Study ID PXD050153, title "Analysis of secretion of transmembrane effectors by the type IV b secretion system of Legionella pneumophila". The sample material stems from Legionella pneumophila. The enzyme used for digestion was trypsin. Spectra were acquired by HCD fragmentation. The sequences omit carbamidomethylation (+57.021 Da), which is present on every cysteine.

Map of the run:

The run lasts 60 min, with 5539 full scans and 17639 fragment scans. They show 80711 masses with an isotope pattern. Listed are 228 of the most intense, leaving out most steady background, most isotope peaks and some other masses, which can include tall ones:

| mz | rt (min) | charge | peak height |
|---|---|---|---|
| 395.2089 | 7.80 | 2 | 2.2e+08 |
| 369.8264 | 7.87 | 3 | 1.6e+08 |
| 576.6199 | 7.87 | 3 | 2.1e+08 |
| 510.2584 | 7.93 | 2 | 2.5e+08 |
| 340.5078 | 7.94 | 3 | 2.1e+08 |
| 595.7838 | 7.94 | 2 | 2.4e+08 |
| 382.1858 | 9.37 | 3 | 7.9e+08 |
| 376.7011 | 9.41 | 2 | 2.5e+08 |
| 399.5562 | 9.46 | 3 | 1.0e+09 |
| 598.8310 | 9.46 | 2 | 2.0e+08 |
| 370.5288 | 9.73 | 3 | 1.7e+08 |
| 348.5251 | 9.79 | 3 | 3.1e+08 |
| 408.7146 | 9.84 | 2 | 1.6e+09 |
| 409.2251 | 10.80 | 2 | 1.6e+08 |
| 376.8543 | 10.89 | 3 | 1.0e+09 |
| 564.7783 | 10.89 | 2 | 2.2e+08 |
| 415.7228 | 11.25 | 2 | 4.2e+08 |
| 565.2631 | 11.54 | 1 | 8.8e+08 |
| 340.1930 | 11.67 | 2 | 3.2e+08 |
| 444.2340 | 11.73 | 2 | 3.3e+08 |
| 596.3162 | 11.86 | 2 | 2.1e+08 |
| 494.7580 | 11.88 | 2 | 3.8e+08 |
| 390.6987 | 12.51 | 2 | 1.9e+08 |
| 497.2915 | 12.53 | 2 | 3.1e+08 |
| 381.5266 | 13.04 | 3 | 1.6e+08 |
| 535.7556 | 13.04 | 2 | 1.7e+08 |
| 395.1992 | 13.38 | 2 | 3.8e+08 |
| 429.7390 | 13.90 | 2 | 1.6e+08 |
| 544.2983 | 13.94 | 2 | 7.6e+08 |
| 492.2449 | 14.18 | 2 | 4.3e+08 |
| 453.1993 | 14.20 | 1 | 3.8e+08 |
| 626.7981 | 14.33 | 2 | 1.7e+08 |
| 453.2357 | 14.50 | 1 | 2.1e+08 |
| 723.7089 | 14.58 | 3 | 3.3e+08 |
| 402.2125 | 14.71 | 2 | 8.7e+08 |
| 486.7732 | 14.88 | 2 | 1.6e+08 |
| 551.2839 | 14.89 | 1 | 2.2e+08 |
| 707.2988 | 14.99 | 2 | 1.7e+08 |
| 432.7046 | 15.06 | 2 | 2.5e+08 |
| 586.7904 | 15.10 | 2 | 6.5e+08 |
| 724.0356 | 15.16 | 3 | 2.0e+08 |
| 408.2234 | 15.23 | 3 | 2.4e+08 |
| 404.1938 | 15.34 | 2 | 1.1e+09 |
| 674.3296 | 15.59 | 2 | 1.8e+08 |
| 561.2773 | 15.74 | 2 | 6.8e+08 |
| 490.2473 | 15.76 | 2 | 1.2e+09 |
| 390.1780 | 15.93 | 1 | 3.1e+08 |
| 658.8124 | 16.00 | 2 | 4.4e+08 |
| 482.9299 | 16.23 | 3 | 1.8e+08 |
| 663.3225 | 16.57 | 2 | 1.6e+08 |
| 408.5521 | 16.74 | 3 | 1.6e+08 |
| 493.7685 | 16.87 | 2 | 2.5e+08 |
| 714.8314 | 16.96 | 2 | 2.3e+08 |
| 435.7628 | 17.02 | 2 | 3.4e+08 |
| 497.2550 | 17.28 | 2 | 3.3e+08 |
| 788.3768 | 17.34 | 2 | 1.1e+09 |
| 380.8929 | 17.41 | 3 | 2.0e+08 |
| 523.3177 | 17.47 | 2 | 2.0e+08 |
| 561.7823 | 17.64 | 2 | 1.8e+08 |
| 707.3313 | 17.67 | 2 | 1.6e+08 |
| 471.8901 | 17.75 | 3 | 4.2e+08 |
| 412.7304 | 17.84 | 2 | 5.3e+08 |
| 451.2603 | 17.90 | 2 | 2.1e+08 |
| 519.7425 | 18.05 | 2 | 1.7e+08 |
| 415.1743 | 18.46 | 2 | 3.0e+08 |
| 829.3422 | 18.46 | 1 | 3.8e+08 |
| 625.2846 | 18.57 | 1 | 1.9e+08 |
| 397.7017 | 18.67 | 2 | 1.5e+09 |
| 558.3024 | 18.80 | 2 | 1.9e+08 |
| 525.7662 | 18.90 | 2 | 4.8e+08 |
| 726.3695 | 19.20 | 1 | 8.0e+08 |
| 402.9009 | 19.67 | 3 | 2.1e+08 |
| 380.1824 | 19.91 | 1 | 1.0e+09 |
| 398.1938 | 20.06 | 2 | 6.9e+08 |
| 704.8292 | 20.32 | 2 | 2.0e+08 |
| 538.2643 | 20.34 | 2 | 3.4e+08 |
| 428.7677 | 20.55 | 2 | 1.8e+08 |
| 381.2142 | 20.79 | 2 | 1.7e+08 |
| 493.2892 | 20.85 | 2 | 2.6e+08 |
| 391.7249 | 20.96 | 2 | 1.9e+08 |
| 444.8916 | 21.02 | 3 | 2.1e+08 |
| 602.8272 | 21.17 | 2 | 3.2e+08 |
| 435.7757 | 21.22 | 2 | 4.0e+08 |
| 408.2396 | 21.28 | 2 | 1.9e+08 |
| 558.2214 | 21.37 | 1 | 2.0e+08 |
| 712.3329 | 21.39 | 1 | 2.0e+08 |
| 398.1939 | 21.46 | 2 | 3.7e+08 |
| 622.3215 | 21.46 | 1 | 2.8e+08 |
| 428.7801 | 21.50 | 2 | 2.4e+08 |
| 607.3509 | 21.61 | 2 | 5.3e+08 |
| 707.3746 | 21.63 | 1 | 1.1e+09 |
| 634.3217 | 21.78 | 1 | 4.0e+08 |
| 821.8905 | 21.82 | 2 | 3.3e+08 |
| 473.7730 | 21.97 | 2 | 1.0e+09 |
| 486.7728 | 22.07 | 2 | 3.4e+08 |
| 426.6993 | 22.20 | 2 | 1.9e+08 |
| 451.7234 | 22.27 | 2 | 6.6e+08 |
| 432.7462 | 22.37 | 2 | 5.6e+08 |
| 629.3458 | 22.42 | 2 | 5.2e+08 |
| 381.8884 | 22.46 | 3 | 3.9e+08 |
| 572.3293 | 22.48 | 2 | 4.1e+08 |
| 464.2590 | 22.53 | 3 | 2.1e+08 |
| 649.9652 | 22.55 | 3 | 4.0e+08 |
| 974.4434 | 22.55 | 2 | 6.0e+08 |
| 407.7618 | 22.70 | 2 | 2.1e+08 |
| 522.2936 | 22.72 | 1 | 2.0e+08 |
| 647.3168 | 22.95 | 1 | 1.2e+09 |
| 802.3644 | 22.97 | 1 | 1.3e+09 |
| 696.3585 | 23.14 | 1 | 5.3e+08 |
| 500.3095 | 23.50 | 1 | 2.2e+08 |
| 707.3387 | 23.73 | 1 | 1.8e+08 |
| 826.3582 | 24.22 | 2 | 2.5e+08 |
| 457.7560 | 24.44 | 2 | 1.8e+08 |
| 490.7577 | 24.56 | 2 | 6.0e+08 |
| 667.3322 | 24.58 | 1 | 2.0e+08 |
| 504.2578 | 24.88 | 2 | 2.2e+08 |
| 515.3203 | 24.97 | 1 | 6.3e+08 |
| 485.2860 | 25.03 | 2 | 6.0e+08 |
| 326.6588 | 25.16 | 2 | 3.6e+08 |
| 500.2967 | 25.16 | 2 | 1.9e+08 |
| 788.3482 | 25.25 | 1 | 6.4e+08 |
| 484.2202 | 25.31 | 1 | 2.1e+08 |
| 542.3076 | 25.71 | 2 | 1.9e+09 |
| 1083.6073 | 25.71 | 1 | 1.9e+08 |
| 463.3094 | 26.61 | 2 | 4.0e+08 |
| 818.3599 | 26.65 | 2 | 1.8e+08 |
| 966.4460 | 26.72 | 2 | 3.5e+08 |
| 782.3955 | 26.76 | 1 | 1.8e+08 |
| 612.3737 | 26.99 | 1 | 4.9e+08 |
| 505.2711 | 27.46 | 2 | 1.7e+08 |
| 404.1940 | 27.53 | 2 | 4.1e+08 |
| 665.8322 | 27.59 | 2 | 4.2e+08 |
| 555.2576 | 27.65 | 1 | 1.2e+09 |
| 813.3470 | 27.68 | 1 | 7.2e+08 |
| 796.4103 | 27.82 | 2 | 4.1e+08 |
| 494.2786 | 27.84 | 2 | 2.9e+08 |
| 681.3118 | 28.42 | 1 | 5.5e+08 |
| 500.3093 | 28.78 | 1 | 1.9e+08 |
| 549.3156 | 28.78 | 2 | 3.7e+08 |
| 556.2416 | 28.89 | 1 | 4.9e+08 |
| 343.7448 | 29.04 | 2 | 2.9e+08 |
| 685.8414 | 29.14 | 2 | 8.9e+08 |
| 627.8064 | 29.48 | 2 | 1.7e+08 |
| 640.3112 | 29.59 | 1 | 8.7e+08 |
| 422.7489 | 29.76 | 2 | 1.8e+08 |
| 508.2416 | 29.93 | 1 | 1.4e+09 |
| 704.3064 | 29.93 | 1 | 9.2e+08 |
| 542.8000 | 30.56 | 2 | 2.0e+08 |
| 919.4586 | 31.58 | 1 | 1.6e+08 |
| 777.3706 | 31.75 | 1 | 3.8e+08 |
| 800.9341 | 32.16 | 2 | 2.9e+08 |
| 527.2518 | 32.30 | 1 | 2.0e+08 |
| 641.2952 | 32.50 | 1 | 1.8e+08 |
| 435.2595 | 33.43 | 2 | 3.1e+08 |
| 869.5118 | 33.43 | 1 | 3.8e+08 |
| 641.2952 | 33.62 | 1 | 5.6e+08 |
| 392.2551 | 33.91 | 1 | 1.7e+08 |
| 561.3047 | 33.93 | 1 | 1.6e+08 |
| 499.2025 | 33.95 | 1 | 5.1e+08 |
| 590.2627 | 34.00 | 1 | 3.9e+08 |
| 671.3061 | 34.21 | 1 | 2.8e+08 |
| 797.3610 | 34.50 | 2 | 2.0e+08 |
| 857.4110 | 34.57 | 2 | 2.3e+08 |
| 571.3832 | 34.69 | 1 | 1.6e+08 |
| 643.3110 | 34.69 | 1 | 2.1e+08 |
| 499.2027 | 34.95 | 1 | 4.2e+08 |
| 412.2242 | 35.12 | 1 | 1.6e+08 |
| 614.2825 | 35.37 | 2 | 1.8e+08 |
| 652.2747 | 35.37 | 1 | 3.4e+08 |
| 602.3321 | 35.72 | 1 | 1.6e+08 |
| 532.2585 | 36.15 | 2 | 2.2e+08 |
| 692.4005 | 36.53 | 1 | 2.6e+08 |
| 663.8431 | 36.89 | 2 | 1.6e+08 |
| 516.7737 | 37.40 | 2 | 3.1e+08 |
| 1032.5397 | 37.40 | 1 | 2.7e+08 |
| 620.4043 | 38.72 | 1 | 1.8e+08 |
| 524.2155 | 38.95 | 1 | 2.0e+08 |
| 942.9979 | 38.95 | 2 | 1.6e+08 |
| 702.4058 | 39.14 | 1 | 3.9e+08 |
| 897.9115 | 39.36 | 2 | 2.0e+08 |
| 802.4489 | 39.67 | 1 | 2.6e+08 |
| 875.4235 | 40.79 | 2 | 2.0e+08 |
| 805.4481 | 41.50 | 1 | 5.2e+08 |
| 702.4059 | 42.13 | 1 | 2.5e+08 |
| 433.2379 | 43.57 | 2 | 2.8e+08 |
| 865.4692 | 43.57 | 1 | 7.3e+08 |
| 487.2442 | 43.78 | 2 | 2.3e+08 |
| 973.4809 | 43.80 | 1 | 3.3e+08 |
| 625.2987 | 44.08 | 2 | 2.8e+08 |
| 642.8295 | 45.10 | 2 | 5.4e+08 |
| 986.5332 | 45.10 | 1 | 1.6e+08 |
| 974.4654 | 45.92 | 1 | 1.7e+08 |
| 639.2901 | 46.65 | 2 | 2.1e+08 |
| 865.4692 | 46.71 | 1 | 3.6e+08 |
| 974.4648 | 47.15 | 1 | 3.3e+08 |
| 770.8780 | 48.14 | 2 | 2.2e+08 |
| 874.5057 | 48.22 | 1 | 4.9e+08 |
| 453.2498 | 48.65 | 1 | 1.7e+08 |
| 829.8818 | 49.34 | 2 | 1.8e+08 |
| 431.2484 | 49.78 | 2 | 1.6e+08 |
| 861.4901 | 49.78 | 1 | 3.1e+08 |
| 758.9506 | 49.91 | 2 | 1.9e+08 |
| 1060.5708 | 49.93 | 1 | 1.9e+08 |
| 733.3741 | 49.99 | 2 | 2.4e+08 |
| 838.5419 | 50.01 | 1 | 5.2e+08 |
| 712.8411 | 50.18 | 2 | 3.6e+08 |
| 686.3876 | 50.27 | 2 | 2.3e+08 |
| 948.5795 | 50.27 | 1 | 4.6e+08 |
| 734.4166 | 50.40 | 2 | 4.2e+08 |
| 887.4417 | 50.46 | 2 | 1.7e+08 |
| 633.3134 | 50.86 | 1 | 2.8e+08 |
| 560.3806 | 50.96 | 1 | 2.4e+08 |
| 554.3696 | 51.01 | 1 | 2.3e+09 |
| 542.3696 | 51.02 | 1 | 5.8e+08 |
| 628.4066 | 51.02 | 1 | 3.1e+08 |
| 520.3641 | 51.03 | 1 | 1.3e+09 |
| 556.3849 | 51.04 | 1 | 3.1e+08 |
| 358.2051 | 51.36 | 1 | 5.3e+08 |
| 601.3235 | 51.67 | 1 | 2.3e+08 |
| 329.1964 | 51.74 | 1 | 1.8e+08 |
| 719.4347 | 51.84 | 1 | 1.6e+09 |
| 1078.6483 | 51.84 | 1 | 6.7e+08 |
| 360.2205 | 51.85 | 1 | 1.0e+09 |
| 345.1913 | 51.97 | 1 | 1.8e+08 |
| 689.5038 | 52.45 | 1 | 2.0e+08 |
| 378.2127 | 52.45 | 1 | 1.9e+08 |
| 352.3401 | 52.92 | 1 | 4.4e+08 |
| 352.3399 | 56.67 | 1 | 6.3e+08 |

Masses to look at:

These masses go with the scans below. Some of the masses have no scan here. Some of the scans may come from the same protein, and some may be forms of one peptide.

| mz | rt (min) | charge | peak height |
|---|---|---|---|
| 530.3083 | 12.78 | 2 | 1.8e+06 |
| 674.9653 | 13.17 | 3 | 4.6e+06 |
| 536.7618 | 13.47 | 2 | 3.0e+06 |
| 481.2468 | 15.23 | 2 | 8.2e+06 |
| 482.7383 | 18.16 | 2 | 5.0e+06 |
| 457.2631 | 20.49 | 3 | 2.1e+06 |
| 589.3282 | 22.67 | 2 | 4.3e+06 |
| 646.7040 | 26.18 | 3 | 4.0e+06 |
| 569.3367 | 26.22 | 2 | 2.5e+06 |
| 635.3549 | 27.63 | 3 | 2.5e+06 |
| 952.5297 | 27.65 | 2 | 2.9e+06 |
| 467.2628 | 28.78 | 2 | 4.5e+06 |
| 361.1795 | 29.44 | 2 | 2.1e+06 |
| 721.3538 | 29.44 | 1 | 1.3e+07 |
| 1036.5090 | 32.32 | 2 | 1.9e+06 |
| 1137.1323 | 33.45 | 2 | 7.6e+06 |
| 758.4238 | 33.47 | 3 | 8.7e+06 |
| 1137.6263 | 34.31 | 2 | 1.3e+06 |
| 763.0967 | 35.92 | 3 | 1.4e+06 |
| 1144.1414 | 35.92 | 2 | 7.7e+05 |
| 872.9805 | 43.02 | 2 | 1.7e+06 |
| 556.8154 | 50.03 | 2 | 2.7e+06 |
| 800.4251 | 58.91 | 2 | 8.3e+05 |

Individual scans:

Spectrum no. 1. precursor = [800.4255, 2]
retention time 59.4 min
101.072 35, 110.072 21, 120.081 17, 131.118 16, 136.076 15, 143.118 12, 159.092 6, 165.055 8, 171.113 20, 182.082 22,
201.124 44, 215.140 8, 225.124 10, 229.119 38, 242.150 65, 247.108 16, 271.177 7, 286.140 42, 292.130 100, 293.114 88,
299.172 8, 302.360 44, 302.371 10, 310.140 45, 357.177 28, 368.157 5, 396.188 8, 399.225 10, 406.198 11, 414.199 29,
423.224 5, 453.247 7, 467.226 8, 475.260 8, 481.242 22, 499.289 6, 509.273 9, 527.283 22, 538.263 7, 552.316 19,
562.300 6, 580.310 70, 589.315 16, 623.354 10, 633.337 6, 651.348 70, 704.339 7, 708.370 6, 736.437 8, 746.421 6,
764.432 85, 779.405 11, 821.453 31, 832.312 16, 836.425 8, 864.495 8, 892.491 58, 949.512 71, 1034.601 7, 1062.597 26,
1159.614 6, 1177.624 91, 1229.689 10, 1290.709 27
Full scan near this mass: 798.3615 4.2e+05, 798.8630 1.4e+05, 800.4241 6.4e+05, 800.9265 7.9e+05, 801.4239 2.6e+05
Marked peaks: none made
ID: no confident match

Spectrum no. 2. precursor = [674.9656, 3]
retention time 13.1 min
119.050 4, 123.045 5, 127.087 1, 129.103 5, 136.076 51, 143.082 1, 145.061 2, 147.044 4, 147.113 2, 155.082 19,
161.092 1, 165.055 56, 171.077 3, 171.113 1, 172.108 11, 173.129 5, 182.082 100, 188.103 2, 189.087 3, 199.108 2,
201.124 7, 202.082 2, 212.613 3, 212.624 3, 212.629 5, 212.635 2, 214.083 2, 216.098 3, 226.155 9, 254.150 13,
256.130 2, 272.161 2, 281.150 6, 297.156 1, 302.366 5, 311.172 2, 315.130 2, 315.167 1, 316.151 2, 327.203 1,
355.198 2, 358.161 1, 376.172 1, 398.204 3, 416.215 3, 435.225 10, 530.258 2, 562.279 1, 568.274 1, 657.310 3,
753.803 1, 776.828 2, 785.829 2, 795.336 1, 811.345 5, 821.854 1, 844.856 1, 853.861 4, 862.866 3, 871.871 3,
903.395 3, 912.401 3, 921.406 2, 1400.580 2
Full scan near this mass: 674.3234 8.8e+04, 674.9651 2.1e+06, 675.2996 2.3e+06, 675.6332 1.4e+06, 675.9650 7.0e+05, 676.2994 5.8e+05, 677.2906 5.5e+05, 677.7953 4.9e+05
Marked peaks: none made
ID: unidentified

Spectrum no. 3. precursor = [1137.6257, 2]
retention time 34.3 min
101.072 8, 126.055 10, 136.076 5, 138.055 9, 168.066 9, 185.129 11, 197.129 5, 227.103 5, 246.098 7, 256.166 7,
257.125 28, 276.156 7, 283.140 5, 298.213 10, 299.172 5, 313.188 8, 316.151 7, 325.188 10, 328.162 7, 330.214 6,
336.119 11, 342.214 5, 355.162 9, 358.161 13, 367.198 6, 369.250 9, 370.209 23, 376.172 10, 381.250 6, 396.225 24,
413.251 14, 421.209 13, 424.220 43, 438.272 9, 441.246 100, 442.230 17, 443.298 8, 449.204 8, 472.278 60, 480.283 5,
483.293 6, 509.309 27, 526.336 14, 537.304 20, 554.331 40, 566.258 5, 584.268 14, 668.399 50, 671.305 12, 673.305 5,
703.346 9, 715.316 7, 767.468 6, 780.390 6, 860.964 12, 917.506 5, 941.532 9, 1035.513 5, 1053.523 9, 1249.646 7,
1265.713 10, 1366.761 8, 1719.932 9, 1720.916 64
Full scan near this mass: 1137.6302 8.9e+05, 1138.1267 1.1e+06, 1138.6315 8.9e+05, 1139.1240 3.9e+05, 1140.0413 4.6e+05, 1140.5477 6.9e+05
Marked peaks: {"441.246": "b(5)", "1720.916": "y(17)", "472.278": "y(4)", "668.399": "y(6)", "424.220": "b(5)-NH3", "554.331": "b(6)", "257.125": "b(3)", "370.209": "b(4)", "537.304": "b(6)-NH3", "526.336": "a(6)", "413.251": "a(5)", "584.268": "internal PQQ(+0.98)TGA", "860.964": "y(17)^2+", "185.129": "internal LA", "1265.713": "y(13)", "298.213": "internal LAI", "325.188": "internal GAPV", "355.162": "internal PQQ(+0.98)", "941.532": "y(9)", "101.072": "a(2)", "1366.761": "y(14)", "313.188": "internal QLA", "276.156": "y(2)", "767.468": "y(7)", "299.172": "internal GQL", "197.129": "internal PV", "342.214": "a(4)", "917.506": "y(18)^2+"}
ID: AGQLAIPQQ(+0.98)TGAPVSSVPVPVEK, probability 50%; AGQLAIPQ(+0.98)QTGAPVSSVPVPVEK, probability 45%
From: Protein-export membrane protein SecG (secG, A0A1S0VIN1)

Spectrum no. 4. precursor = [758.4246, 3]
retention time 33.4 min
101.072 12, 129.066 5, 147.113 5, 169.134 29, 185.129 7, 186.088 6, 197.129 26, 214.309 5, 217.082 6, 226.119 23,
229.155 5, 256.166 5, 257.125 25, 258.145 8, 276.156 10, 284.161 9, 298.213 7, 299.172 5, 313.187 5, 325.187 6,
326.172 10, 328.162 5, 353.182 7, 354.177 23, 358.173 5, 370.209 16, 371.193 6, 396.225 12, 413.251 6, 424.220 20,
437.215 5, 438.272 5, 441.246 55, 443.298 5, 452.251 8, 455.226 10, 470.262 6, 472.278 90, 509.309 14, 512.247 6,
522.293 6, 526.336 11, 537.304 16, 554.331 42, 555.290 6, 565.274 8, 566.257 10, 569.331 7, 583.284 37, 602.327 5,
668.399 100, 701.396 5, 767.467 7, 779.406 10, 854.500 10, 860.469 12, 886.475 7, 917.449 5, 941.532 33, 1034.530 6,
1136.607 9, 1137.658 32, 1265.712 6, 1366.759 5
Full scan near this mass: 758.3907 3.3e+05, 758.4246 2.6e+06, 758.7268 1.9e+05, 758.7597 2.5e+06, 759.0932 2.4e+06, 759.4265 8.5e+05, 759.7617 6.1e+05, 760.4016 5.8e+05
Marked peaks: {"668.399": "y(6)", "472.278": "y(4)", "441.246": "b(5)", "554.331": "b(6)", "583.284": "internal PQQTGA", "941.532": "y(9)", "1137.658": "y(11)", "169.134": "internal PV-CO", "197.129": "internal PV", "257.125": "b(3)", "354.177": "internal PQQ", "226.119": "internal PQ", "424.220": "b(5)-NH3", "370.209": "b(4)", "537.304": "b(6)-NH3", "860.469": "y(17)^2+", "101.072": "a(2)", "526.336": "a(6)", "854.500": "y(8)", "455.226": "internal PQQT", "326.172": "internal PVE", "276.156": "y(2)", "284.161": "internal PVS", "1136.607": "b(12)", "258.145": "y(2)-H2O", "353.182": "b(4)-NH3", "569.331": "y(11)^2+", "185.129": "internal LA", "767.467": "y(7)", "298.213": "internal LAI", "413.251": "a(5)", "325.187": "internal GAPV", "1265.712": "y(13)", "186.088": "internal GQ", "371.193": "internal PVSS", "470.262": "internal PVSSV", "522.293": "internal PVPVE", "512.247": "internal PQQTG", "299.172": "internal GQL", "1366.759": "y(14)", "147.113": "y(1)", "313.187": "internal QLA", "129.066": "b(2)", "358.173": "internal QQT"}
ID: AGQLAIPQQTGAPVSSVPVPVEK, probability 99%
From: Protein-export membrane protein SecG (secG, A0A1S0VIN1)

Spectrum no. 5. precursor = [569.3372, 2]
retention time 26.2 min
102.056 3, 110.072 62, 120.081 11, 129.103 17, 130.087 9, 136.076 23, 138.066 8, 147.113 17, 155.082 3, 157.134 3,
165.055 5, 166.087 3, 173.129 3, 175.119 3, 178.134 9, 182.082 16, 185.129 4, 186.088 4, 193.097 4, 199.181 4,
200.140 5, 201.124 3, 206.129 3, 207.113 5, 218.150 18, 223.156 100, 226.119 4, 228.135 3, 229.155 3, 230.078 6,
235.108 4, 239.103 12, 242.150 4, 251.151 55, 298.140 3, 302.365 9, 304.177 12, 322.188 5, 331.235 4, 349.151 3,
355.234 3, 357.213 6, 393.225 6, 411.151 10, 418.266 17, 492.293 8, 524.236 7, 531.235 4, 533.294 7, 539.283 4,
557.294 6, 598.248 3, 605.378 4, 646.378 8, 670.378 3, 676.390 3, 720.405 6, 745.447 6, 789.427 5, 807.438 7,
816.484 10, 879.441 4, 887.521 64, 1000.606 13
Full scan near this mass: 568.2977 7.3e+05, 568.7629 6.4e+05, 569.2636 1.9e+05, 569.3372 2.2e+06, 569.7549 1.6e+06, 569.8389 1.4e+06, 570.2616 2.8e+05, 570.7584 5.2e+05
Marked peaks: {"223.156": "a(2)", "887.521": "y(9)", "110.072": "imm. H", "251.151": "b(2)", "218.150": "y(2)", "418.266": "y(4)", "129.103": "y(1)-H2O", "147.113": "y(1)", "1000.606": "y(10)", "304.177": "b(3)-H2O", "816.484": "y(8)", "130.087": "y(1)-NH3", "492.293": "b(5)", "646.378": "y(6)", "533.294": "y(5)", "807.438": "b(8)", "393.225": "b(4)", "720.405": "b(7)", "745.447": "y(7)", "789.427": "b(8)-H2O", "200.140": "y(2)-H2O", "322.188": "b(3)", "242.150": "internal AAV", "331.235": "y(3)", "605.378": "b(6)", "185.129": "internal IA", "201.124": "y(2)-NH3", "157.134": "internal IA-CO", "355.234": "internal IAAV"}
ID: HIAAVIDSLAK, probability 99%
From: Microtubule-binding protein (JBJ86_07520, A0AAN5PFR1)

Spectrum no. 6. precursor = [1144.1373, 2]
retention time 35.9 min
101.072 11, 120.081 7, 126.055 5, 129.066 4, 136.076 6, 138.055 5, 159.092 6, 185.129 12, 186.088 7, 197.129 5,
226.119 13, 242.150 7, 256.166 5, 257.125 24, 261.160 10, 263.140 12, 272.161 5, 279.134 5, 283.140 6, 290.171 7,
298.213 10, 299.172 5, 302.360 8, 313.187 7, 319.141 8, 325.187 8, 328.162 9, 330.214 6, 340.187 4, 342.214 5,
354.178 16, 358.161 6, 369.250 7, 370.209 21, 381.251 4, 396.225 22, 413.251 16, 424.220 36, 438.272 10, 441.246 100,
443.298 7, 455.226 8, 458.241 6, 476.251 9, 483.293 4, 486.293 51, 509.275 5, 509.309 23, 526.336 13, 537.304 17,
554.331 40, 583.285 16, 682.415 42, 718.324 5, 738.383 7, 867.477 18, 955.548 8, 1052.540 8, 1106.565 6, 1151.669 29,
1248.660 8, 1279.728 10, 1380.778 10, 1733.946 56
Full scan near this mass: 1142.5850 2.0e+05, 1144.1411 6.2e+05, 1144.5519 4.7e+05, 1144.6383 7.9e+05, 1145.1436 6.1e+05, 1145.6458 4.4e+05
Relative to scan 4, the neutral mass is about 14.01 Da heavier. Shared peaks include scan 4's b(2), b(3), b(4), b(5) and b(6). Shifted by that mass: that scan's y(2) to 290.171, y(4) to 486.293, y(6) to 682.415, y(9) to 955.548, y(11) to 1151.669.
Marked peaks: {"441.246": "b(5)", "1733.946": "y(17)", "486.293": "y(4)", "682.415": "y(6)", "554.331": "b(6)", "424.220": "b(5)-NH3", "1151.669": "y(11)", "257.125": "b(3)", "370.209": "b(4)", "867.477": "y(17)^2+", "537.304": "b(6)-NH3", "583.285": "internal PQQTGA", "413.251": "a(5)", "354.178": "internal PQQ", "526.336": "a(6)", "226.119": "internal PQ", "185.129": "internal LA", "101.072": "a(2)", "1279.728": "y(13)", "1380.778": "y(14)", "298.213": "internal LAI", "955.548": "y(9)", "325.187": "internal GAPV", "455.226": "internal PQQT", "313.187": "internal QLA", "290.171": "y(2)", "242.150": "internal QL", "186.088": "internal GQ", "272.161": "y(2)-H2O", "342.214": "a(4)", "299.172": "internal GQL", "197.129": "internal PV", "340.187": "internal PVE(+14.02)", "129.066": "b(2)"}
ID: AGQLAIPQQTGAPVSSVPVPVE(+14.02)K, probability 90%
From: Protein-export membrane protein SecG (secG, A0A1S0VIN1)

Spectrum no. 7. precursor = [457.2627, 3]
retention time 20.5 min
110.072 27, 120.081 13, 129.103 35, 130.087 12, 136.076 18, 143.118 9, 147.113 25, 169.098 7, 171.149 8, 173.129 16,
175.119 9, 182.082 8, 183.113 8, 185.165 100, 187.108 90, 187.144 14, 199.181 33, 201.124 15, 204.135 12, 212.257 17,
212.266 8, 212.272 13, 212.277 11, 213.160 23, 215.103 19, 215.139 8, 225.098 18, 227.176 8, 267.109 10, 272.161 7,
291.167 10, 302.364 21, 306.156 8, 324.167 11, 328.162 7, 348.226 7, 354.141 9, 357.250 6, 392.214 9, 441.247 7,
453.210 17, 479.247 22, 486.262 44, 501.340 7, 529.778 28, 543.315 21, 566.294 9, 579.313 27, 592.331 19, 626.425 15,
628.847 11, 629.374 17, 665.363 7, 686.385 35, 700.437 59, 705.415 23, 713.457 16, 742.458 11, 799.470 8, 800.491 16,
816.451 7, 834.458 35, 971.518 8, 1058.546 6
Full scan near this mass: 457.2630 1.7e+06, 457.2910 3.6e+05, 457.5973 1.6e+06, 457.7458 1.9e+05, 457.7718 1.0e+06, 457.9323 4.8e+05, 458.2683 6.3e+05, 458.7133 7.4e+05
Marked peaks: {"185.165": "a(2)", "187.108": "y(2)-NH3", "486.262": "y(9)^2+", "129.103": "y(1)-H2O", "834.458": "y(8)", "199.181": "internal IL-CO", "529.778": "y(10)^2+", "579.313": "y(11)^2+", "110.072": "imm. H", "147.113": "y(1)", "213.160": "b(2)", "705.415": "y(7)", "479.247": "y(5)", "592.331": "y(6)", "225.098": "internal SH", "453.210": "internal VSHE", "173.129": "internal LS-CO", "201.124": "internal LS", "130.087": "y(1)-NH3", "204.135": "y(2)", "324.167": "internal VSH", "628.847": "y(12)^2+", "291.167": "y(3)", "267.109": "internal HE", "354.141": "internal SHE", "392.214": "y(4)", "227.176": "internal IL", "306.156": "internal VSH-H2O", "971.518": "y(9)", "183.113": "internal LS-H2O", "665.363": "b(6)", "816.451": "y(8)-H2O", "1058.546": "y(10)"}
ID: LVVSHEILSTSGK, probability 50%; LVVSHEIISTSGK, probability 50%
From: histidine kinase (JBJ86_01475, A0AAN5PFK4)

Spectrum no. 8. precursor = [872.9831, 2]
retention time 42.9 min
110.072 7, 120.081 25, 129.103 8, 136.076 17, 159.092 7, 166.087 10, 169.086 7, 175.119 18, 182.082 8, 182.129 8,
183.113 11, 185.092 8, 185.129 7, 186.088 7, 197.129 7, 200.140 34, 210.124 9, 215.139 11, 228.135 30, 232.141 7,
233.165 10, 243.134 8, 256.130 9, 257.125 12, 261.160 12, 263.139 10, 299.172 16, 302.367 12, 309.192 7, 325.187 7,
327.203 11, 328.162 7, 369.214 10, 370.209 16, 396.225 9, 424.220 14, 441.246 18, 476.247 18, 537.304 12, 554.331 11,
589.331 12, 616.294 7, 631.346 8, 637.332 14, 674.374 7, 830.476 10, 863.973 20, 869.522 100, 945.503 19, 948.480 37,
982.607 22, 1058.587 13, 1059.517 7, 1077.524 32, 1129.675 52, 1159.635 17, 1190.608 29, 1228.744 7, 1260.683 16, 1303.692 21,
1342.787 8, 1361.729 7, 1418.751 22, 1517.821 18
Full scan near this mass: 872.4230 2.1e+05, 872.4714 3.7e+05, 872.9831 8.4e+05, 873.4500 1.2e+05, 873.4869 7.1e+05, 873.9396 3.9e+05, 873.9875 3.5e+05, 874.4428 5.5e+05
Marked peaks: {"869.522": "y(9)", "1129.675": "y(11)", "228.135": "internal GGI", "120.081": "imm. F", "982.607": "y(10)", "863.973": "precursor-H2O^2+", "175.119": "y(1)", "256.130": "b(3)-H2O", "185.092": "b(2)-H2O", "1342.787": "y(13)", "1228.744": "y(12)", "616.294": "b(6)"}
ID: TTAENVFIPITVGGGIR, probability 90%
From: Imidazole glycerol phosphate synthase subunit HisF (hisF, Q9RDX2)

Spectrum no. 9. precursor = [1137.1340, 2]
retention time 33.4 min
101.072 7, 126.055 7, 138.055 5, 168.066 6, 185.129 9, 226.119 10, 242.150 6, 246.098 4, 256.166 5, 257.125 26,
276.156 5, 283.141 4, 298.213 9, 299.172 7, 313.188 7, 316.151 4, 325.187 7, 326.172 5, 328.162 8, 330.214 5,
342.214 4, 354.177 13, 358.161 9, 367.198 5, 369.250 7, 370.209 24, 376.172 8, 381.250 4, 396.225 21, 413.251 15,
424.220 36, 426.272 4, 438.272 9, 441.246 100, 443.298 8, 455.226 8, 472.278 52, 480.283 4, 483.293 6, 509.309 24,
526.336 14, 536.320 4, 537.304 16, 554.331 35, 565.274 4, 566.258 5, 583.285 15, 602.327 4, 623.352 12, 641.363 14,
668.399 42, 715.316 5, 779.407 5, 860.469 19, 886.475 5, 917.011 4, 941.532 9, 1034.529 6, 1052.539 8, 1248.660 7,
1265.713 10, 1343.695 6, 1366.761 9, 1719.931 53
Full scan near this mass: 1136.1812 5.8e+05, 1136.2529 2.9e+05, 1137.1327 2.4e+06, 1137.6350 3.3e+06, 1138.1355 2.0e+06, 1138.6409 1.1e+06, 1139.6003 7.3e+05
Same neutral mass as scan 4, in a different charge state and at about the same time. Shared peaks include that scan's b(6), y(2), y(4), y(6), y(9), y(13), y(14) and y(17)^2+.
Marked peaks: {"441.246": "b(5)", "1719.931": "y(17)", "472.278": "y(4)", "668.399": "y(6)", "424.220": "b(5)-NH3", "554.331": "b(6)", "257.125": "b(3)", "370.209": "b(4)", "860.469": "y(17)^2+", "537.304": "b(6)-NH3", "583.285": "internal PQQTGA", "413.251": "a(5)", "526.336": "a(6)", "354.177": "internal PQQ", "1265.713": "y(13)", "226.119": "internal PQ", "941.532": "y(9)", "185.129": "internal LA", "298.213": "internal LAI", "1366.761": "y(14)", "455.226": "internal PQQT", "101.072": "a(2)", "313.188": "internal QLA", "325.187": "internal GAPV", "299.172": "internal GQL", "242.150": "internal QL", "276.156": "y(2)", "326.172": "internal PVE", "426.272": "internal QLAI", "536.320": "b(6)-H2O", "342.214": "a(4)", "917.011": "y(18)^2+"}
ID: AGQLAIPQQTGAPVSSVPVPVEK, probability 90%
From: Protein-export membrane protein SecG (secG, A0A1S0VIN1)

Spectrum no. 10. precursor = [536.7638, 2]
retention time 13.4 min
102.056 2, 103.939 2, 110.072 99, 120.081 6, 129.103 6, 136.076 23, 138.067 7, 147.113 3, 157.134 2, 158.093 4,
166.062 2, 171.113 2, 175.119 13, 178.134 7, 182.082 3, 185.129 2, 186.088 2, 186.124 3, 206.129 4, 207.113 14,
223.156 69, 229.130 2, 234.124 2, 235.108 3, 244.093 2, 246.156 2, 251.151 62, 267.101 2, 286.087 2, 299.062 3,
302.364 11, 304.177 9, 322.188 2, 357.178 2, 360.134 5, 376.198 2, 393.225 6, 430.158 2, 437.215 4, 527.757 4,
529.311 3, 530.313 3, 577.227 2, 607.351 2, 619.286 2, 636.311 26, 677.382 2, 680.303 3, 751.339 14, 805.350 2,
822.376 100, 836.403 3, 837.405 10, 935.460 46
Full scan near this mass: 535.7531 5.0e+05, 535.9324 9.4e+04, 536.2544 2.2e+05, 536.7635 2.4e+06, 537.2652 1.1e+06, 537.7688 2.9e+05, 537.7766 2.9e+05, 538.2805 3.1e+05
Marked peaks: {"822.376": "y(7)", "110.072": "imm. H", "223.156": "a(2)", "251.151": "b(2)", "935.460": "y(8)", "636.311": "y(5)", "751.339": "y(6)", "175.119": "y(1)", "304.177": "b(3)-H2O", "393.225": "y(3)", "120.081": "imm. F", "158.093": "y(1)-NH3", "437.215": "b(4)", "527.757": "precursor-H2O^2+", "680.303": "b(6)", "157.134": "internal LA-CO", "376.198": "y(3)-NH3", "229.130": "y(2)-NH3", "185.129": "internal LA", "805.350": "y(7)-NH3", "619.286": "y(5)-NH3", "102.056": "imm. E", "322.188": "b(3)", "244.093": "internal NE", "246.156": "y(2)", "430.158": "internal ADNE"}
ID: HLADNEFAR, probability 99%
From: histidine kinase (JBJ86_01475, A0AAN5PFK4)

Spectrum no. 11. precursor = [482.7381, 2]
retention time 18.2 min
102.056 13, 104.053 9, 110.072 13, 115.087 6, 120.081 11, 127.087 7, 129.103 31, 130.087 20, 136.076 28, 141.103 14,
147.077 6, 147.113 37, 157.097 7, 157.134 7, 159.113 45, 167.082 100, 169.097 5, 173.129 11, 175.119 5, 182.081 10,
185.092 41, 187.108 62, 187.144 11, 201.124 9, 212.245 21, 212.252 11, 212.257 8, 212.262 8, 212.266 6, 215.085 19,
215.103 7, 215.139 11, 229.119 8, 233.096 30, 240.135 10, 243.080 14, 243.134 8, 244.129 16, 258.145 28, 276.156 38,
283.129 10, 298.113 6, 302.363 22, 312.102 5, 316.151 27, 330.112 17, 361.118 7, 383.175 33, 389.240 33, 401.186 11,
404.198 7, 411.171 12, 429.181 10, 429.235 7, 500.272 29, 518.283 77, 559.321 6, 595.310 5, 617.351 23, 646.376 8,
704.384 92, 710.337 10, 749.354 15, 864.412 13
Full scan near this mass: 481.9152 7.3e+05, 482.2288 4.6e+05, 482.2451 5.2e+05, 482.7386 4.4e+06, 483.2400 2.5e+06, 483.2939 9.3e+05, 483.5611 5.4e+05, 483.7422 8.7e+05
Marked peaks: {"704.384": "y(6)", "518.283": "y(4)", "276.156": "y(2)", "147.113": "y(1)", "389.240": "y(3)", "129.103": "y(1)-H2O", "233.096": "a(2)", "500.272": "y(4)-H2O", "258.145": "y(2)-H2O", "316.151": "internal SVE", "617.351": "y(5)", "130.087": "y(1)-NH3", "330.112": "b(3)-H2O", "243.080": "b(2)-H2O", "102.056": "a(1)", "429.181": "b(4)-H2O", "104.053": "imm. M", "429.235": "internal SVEI"}
ID: EMSVEIEK, probability 99%
From: Microtubule-binding protein (JBJ86_07520, A0AAN5PFR1)

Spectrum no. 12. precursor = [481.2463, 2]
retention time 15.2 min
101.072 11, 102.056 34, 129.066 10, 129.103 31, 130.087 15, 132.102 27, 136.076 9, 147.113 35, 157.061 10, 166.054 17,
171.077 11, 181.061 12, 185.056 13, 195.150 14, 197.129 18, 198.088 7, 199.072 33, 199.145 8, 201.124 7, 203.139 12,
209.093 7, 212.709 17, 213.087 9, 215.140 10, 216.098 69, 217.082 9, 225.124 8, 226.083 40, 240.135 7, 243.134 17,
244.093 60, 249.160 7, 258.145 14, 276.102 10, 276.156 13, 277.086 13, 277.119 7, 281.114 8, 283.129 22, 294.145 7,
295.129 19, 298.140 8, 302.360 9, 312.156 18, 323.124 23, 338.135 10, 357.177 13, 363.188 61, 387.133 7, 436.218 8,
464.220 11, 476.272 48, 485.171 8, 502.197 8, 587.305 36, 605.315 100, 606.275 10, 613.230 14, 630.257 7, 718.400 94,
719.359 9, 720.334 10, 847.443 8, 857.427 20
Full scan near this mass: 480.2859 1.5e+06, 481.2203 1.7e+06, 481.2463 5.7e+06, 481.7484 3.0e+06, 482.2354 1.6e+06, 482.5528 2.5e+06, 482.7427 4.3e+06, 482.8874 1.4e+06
Marked peaks: {"605.315": "y(5)", "718.400": "y(6)", "216.098": "a(2)", "363.188": "y(3)", "244.093": "b(2)", "476.272": "y(4)", "226.083": "b(2)-H2O", "587.305": "y(5)-H2O", "147.113": "y(1)", "102.056": "imm. E", "199.072": "internal SE-H2O", "129.103": "y(1)-H2O", "243.134": "internal EI", "130.087": "y(1)-NH3", "258.145": "y(2)-H2O", "357.177": "b(3)", "276.156": "y(2)", "215.140": "internal EI-CO", "217.082": "internal SE", "847.443": "y(7)", "225.124": "internal EI-H2O", "201.124": "internal LS"}
ID: NEIELSEK, probability 99%
From: Microtubule-binding protein (JBJ86_07520, A0AAN5PFR1)

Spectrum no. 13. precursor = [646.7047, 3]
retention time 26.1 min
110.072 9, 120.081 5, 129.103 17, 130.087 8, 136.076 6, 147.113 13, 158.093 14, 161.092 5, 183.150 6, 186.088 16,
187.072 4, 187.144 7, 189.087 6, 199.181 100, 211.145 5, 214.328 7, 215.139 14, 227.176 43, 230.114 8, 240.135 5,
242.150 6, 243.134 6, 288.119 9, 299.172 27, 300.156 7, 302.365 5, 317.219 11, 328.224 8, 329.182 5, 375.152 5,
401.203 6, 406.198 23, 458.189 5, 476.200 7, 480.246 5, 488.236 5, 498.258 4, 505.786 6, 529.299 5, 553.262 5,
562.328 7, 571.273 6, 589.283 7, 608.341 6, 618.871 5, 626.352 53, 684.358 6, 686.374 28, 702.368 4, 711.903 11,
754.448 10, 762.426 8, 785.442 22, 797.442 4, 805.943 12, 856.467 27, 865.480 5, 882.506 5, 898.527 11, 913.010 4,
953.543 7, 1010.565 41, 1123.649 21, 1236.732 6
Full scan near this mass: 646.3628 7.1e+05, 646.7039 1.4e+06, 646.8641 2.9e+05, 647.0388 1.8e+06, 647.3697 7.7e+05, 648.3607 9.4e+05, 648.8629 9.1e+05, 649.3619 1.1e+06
Marked peaks: {"199.181": "a(2)", "626.352": "y(6)", "227.176": "b(2)", "1010.565": "y(10)", "856.467": "y(17)^2+", "1123.649": "y(11)", "129.103": "y(1)-H2O", "215.139": "internal LT", "147.113": "y(1)", "805.943": "y(16)^2+", "711.903": "y(14)^2+", "317.219": "y(3)", "754.448": "y(7)", "288.119": "internal TGE", "762.426": "y(15)^2+", "328.224": "b(3)", "130.087": "y(1)-NH3", "562.328": "y(11)^2+", "187.144": "internal LT-CO", "300.156": "internal GEI", "953.543": "y(9)", "505.786": "y(10)^2+", "401.203": "internal TGEI", "1236.732": "y(12)", "608.341": "y(6)-H2O", "243.134": "internal EI", "242.150": "internal IGA", "189.087": "internal TS", "684.358": "b(7)-H2O", "375.152": "internal STGE", "618.871": "y(12)^2+", "882.506": "y(8)", "480.246": "internal PPDAV", "865.480": "y(8)-NH3", "529.299": "y(5)", "161.092": "internal TS-CO", "797.442": "b(8)-H2O", "913.010": "y(18)^2+", "187.072": "internal GE", "702.368": "b(7)"}
ID: LLTSTGEIIGAQKPPDAVK, probability 99%
From: histidine kinase (JBJ86_01475, A0AAN5PFK4)

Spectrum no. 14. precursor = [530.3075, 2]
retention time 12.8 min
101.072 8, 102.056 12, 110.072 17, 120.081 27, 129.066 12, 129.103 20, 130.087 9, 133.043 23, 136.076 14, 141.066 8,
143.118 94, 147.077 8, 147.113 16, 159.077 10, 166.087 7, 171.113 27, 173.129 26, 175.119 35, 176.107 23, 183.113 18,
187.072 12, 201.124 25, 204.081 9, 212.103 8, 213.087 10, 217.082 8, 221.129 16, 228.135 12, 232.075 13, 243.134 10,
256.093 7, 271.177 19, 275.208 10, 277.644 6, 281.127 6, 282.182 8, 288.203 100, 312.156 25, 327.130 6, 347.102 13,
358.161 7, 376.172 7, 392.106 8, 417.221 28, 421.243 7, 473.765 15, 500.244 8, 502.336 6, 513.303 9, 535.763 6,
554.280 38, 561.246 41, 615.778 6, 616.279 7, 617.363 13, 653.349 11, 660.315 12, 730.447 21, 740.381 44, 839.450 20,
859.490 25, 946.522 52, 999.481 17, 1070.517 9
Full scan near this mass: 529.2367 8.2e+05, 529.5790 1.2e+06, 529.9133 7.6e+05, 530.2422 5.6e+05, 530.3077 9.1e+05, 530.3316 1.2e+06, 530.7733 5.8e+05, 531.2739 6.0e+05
Marked peaks: {"946.522": "y(8)", "173.129": "a(2)", "201.124": "b(2)", "312.156": "b(3)-H2O", "859.490": "y(7)", "730.447": "y(6)", "129.103": "y(1)-H2O", "183.113": "b(2)-H2O", "147.113": "y(1)", "473.765": "y(8)^2+", "617.363": "y(5)", "102.056": "imm. E", "275.208": "y(2)", "130.087": "y(1)-NH3", "101.072": "imm. Q", "358.161": "internal ELD", "421.243": "y(7)-H2O^2+", "502.336": "y(4)"}
ID: ISELDQVKK, probability 99%
From: Microtubule-binding protein (JBJ86_07520, A0AAN5PFR1)

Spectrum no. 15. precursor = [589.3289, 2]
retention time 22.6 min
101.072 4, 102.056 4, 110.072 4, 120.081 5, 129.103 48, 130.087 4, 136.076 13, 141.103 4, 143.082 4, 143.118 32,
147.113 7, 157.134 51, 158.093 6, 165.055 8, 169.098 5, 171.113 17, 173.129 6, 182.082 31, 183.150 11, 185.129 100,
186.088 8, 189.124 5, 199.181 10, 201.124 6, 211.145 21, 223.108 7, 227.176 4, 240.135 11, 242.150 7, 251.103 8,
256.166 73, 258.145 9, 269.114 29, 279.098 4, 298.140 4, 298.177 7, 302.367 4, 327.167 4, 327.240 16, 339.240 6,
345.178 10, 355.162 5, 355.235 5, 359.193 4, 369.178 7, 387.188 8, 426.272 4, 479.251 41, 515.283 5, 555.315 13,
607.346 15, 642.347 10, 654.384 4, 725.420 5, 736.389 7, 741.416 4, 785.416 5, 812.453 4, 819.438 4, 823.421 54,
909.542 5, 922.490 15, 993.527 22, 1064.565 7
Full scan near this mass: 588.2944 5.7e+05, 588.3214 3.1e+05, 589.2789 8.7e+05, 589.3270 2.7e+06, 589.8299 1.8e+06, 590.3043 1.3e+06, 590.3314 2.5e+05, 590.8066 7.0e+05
Marked peaks: {"185.129": "b(2)", "256.166": "b(3)", "823.421": "y(7)", "157.134": "a(2)", "479.251": "y(4)", "143.118": "internal AV-CO", "182.082": "y(1)", "269.114": "y(2)", "993.527": "y(9)", "211.145": "internal PI", "171.113": "internal AV", "327.240": "a(4)", "922.490": "y(8)", "607.346": "y(5)", "136.076": "imm. Y", "183.150": "internal PI-CO", "240.135": "internal EK-H2O", "345.178": "internal SEK", "258.145": "internal EK", "387.188": "internal AVSE", "251.103": "y(2)-H2O", "736.389": "y(6)", "298.177": "internal PIS", "1064.565": "y(10)", "242.150": "internal AAV", "201.124": "internal IS", "339.240": "internal KPI", "173.129": "internal IS-CO", "909.542": "b(9)", "355.235": "b(4)", "426.272": "internal KPIS", "327.167": "internal SEK-H2O", "102.056": "imm. E", "143.082": "internal AA"}
ID: LAAVSEKPISY, probability 99%
From: histidine kinase (JBJ86_01475, A0AAN5PFK4)

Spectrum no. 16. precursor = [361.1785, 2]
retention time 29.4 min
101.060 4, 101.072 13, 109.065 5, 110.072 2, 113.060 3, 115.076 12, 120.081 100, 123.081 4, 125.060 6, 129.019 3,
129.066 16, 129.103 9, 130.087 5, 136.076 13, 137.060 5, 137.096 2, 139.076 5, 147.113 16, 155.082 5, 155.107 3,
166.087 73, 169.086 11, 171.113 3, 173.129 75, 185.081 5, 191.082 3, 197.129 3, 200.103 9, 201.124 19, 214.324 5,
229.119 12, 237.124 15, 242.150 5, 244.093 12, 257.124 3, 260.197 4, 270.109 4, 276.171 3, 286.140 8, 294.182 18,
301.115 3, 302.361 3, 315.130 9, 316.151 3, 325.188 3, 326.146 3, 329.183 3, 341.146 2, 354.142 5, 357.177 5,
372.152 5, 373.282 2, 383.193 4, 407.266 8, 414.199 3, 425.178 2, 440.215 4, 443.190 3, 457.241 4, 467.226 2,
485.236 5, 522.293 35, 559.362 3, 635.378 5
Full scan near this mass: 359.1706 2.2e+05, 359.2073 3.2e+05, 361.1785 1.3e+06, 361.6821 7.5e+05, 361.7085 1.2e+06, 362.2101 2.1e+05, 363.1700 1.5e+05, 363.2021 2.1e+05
Marked peaks: {"120.081": "imm. F", "166.087": "y(1)", "129.066": "b(2)", "237.124": "y(2)", "101.072": "a(2)", "244.093": "b(3)", "200.103": "internal GAA", "286.140": "internal DIG", "485.236": "b(6)", "242.150": "internal IGA", "357.177": "b(4)", "457.241": "a(6)", "414.199": "b(5)", "329.183": "a(4)", "467.226": "b(6)-H2O"}
ID: GADIGAAF, probability 90%
From: Protein-export membrane protein SecG (secG, A0A1S0VIN1)

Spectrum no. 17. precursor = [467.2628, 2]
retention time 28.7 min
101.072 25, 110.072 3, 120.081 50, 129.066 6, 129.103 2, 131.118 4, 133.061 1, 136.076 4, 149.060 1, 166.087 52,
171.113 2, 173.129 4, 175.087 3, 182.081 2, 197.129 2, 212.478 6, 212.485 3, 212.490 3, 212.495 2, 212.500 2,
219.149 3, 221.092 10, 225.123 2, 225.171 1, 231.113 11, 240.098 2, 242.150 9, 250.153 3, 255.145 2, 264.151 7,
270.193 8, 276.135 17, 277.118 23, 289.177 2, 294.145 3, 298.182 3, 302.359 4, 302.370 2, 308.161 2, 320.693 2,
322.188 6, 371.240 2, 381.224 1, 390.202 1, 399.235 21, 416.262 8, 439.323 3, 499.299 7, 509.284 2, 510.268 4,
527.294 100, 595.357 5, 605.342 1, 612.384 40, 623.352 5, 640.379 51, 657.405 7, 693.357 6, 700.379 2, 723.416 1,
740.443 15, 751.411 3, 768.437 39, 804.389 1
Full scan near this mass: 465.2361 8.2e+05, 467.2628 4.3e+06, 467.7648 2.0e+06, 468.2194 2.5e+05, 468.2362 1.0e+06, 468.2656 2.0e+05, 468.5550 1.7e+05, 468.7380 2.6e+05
Marked peaks: {"527.294": "b(4)", "166.087": "y(1)", "640.379": "b(5)", "120.081": "imm. F", "612.384": "a(5)", "768.437": "b(6)", "101.072": "imm. Q", "277.118": "y(2)-NH3", "399.235": "b(3)", "276.135": "y(2)-H2O", "740.443": "a(6)", "242.150": "internal QL", "270.193": "b(2)", "499.299": "a(4)", "264.151": "b(4)^2+", "623.352": "b(5)-NH3", "510.268": "b(4)-NH3", "294.145": "y(2)", "751.411": "b(6)-NH3", "509.284": "b(4)-H2O", "255.145": "b(4)-H2O^2+", "320.693": "b(5)^2+", "371.240": "a(3)", "390.202": "y(3)-NH3", "381.224": "b(3)-H2O"}
ID: RLEQLQF, probability 98%
From: Microtubule-binding protein (JBJ86_07520, A0AAN5PFR1)

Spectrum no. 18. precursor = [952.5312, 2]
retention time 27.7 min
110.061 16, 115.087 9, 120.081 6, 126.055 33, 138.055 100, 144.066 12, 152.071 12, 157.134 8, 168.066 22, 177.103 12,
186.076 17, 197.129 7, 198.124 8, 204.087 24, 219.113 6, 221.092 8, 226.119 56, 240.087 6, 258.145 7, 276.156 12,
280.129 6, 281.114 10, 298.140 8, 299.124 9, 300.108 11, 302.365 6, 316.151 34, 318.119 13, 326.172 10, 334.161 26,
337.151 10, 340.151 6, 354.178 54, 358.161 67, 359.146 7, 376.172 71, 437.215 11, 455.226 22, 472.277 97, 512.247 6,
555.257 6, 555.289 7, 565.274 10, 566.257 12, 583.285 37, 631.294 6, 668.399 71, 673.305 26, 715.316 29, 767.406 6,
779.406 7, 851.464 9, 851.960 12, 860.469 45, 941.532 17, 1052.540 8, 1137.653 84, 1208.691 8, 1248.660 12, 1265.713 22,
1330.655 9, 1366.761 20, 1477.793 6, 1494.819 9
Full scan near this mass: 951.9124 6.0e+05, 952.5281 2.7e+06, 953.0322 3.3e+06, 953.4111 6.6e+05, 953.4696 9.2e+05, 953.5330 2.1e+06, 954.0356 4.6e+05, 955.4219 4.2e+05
Compared with scan 4, this peptide measures about 369.20 Da lighter. The peaks in common include scan 4's y(2), y(4), y(6), y(9), y(11), y(13), y(14) and y(17)^2+. Shifted by that mass: that scan's b(12) to 767.406 (b(8) here).
Marked peaks: {"472.277": "y(4)", "1137.653": "y(11)", "668.399": "y(6)", "226.119": "internal GAP", "354.178": "internal PQQ", "860.469": "y(17)^2+", "583.285": "internal PQQTGA", "455.226": "internal PQQT", "1265.713": "y(13)", "1366.761": "y(14)", "941.532": "y(9)", "851.960": "y(17)-NH3^2+", "276.156": "y(2)", "326.172": "internal PVE", "1494.819": "y(15)", "851.464": "y(17)-H2O^2+", "157.134": "a(2)", "1208.691": "y(12)", "258.145": "y(2)-H2O", "512.247": "internal PQQTG", "1477.793": "y(15)-NH3", "767.406": "b(8)"}
ID: AIPQQTGAPVSSVPVPVEK, probability 99%
From: Protein-export membrane protein SecG (secG, A0A1S0VIN1)

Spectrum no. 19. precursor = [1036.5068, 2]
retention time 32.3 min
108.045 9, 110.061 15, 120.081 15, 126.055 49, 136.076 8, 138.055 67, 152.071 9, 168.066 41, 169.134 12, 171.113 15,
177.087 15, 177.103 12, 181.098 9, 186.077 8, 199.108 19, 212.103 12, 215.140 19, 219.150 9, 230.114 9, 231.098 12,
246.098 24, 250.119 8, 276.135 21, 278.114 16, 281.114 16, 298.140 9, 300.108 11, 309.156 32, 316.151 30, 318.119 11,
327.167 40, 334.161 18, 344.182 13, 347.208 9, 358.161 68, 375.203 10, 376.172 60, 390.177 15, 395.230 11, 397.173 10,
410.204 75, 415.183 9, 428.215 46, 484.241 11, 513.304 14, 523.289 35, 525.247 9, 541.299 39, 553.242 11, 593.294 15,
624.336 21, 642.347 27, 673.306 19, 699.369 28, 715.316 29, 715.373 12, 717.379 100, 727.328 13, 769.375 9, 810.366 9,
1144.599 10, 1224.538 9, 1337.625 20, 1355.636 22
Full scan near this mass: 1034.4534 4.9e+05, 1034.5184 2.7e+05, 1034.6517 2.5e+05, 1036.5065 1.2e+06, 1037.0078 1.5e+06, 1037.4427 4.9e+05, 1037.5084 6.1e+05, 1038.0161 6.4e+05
Marked peaks: {"717.379": "y(7)", "699.369": "y(7)-H2O", "1355.636": "b(13)", "1337.625": "b(13)-H2O", "593.294": "b(6)-H2O", "177.087": "y(2)", "397.173": "b(4)-H2O", "1224.538": "b(12)-H2O", "415.183": "b(4)", "769.375": "b(8)"}
ID: ESPTPVSAEENTIPTQTLTG, probability 60%
From: Microtubule-binding protein (JBJ86_07520, A0AAN5PFR1), if the peptide is right

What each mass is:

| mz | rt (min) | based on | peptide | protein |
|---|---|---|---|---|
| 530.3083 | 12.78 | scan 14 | ISELDQVKK | Microtubule-binding protein (A0AAN5PFR1) |
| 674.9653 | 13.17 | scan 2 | unassigned | - |
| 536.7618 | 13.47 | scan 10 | HLADNEFAR | histidine kinase (A0AAN5PFK4) |
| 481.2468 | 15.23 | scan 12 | NEIELSEK | Microtubule-binding protein (A0AAN5PFR1) |
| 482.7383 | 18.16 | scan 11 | EMSVEIEK | Microtubule-binding protein (A0AAN5PFR1) |
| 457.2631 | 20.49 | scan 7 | LVVSHEILSTSGK (I or L uncertain) | histidine kinase (A0AAN5PFK4) |
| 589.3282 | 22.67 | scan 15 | LAAVSEKPISY | histidine kinase (A0AAN5PFK4) |
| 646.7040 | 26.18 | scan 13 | LLTSTGEIIGAQKPPDAVK | histidine kinase (A0AAN5PFK4) |
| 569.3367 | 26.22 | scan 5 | HIAAVIDSLAK | Microtubule-binding protein (A0AAN5PFR1) |
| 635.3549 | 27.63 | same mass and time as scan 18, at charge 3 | AIPQQTGAPVSSVPVPVEK | secG |
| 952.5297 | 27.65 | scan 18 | AIPQQTGAPVSSVPVPVEK | secG |
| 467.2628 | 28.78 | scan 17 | RLEQLQF | Microtubule-binding protein (A0AAN5PFR1) |
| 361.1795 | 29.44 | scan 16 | GADIGAAF | secG |
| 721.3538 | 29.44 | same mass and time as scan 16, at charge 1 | GADIGAAF | secG |
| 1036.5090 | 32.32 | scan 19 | ESPTPVSAEENTIPTQTLTG (uncertain) | Microtubule-binding protein (A0AAN5PFR1), if the peptide is right |
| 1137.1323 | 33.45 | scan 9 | AGQLAIPQQTGAPVSSVPVPVEK | secG |
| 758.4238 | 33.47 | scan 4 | AGQLAIPQQTGAPVSSVPVPVEK | secG |
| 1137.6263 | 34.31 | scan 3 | AGQLAIPQQ(+0.98)TGAPVSSVPVPVEK (site uncertain) | secG |
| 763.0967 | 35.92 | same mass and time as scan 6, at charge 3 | AGQLAIPQQTGAPVSSVPVPVE(+14.02)K | secG |
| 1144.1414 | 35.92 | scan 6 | AGQLAIPQQTGAPVSSVPVPVE(+14.02)K | secG |
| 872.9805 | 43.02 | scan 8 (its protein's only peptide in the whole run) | TTAENVFIPITVGGGIR | hisF (rests on one peptide) |
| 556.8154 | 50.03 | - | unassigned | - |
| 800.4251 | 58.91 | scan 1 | unassigned | - |

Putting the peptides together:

- Scans 3, 4, 6, 9, 16 and 18: 3 peptides of Protein-export membrane protein SecG (secG, A0A1S0VIN1). These scans cover residues 27-34 and 81-103 of its 107 residues.
- Scans 5, 11, 12, 14 and 17: 5 peptides of Microtubule-binding protein (JBJ86_07520, A0AAN5PFR1). These scans cover residues 52-62, 246-270 and 355-361 of its 405 residues. Scan 19 may belong here too.
- Scans 7, 10, 13 and 15: 4 peptides of histidine kinase (JBJ86_01475, A0AAN5PFK4). These scans cover residues 89-107, 129-141, 145-155 and 272-280 of its 464 residues.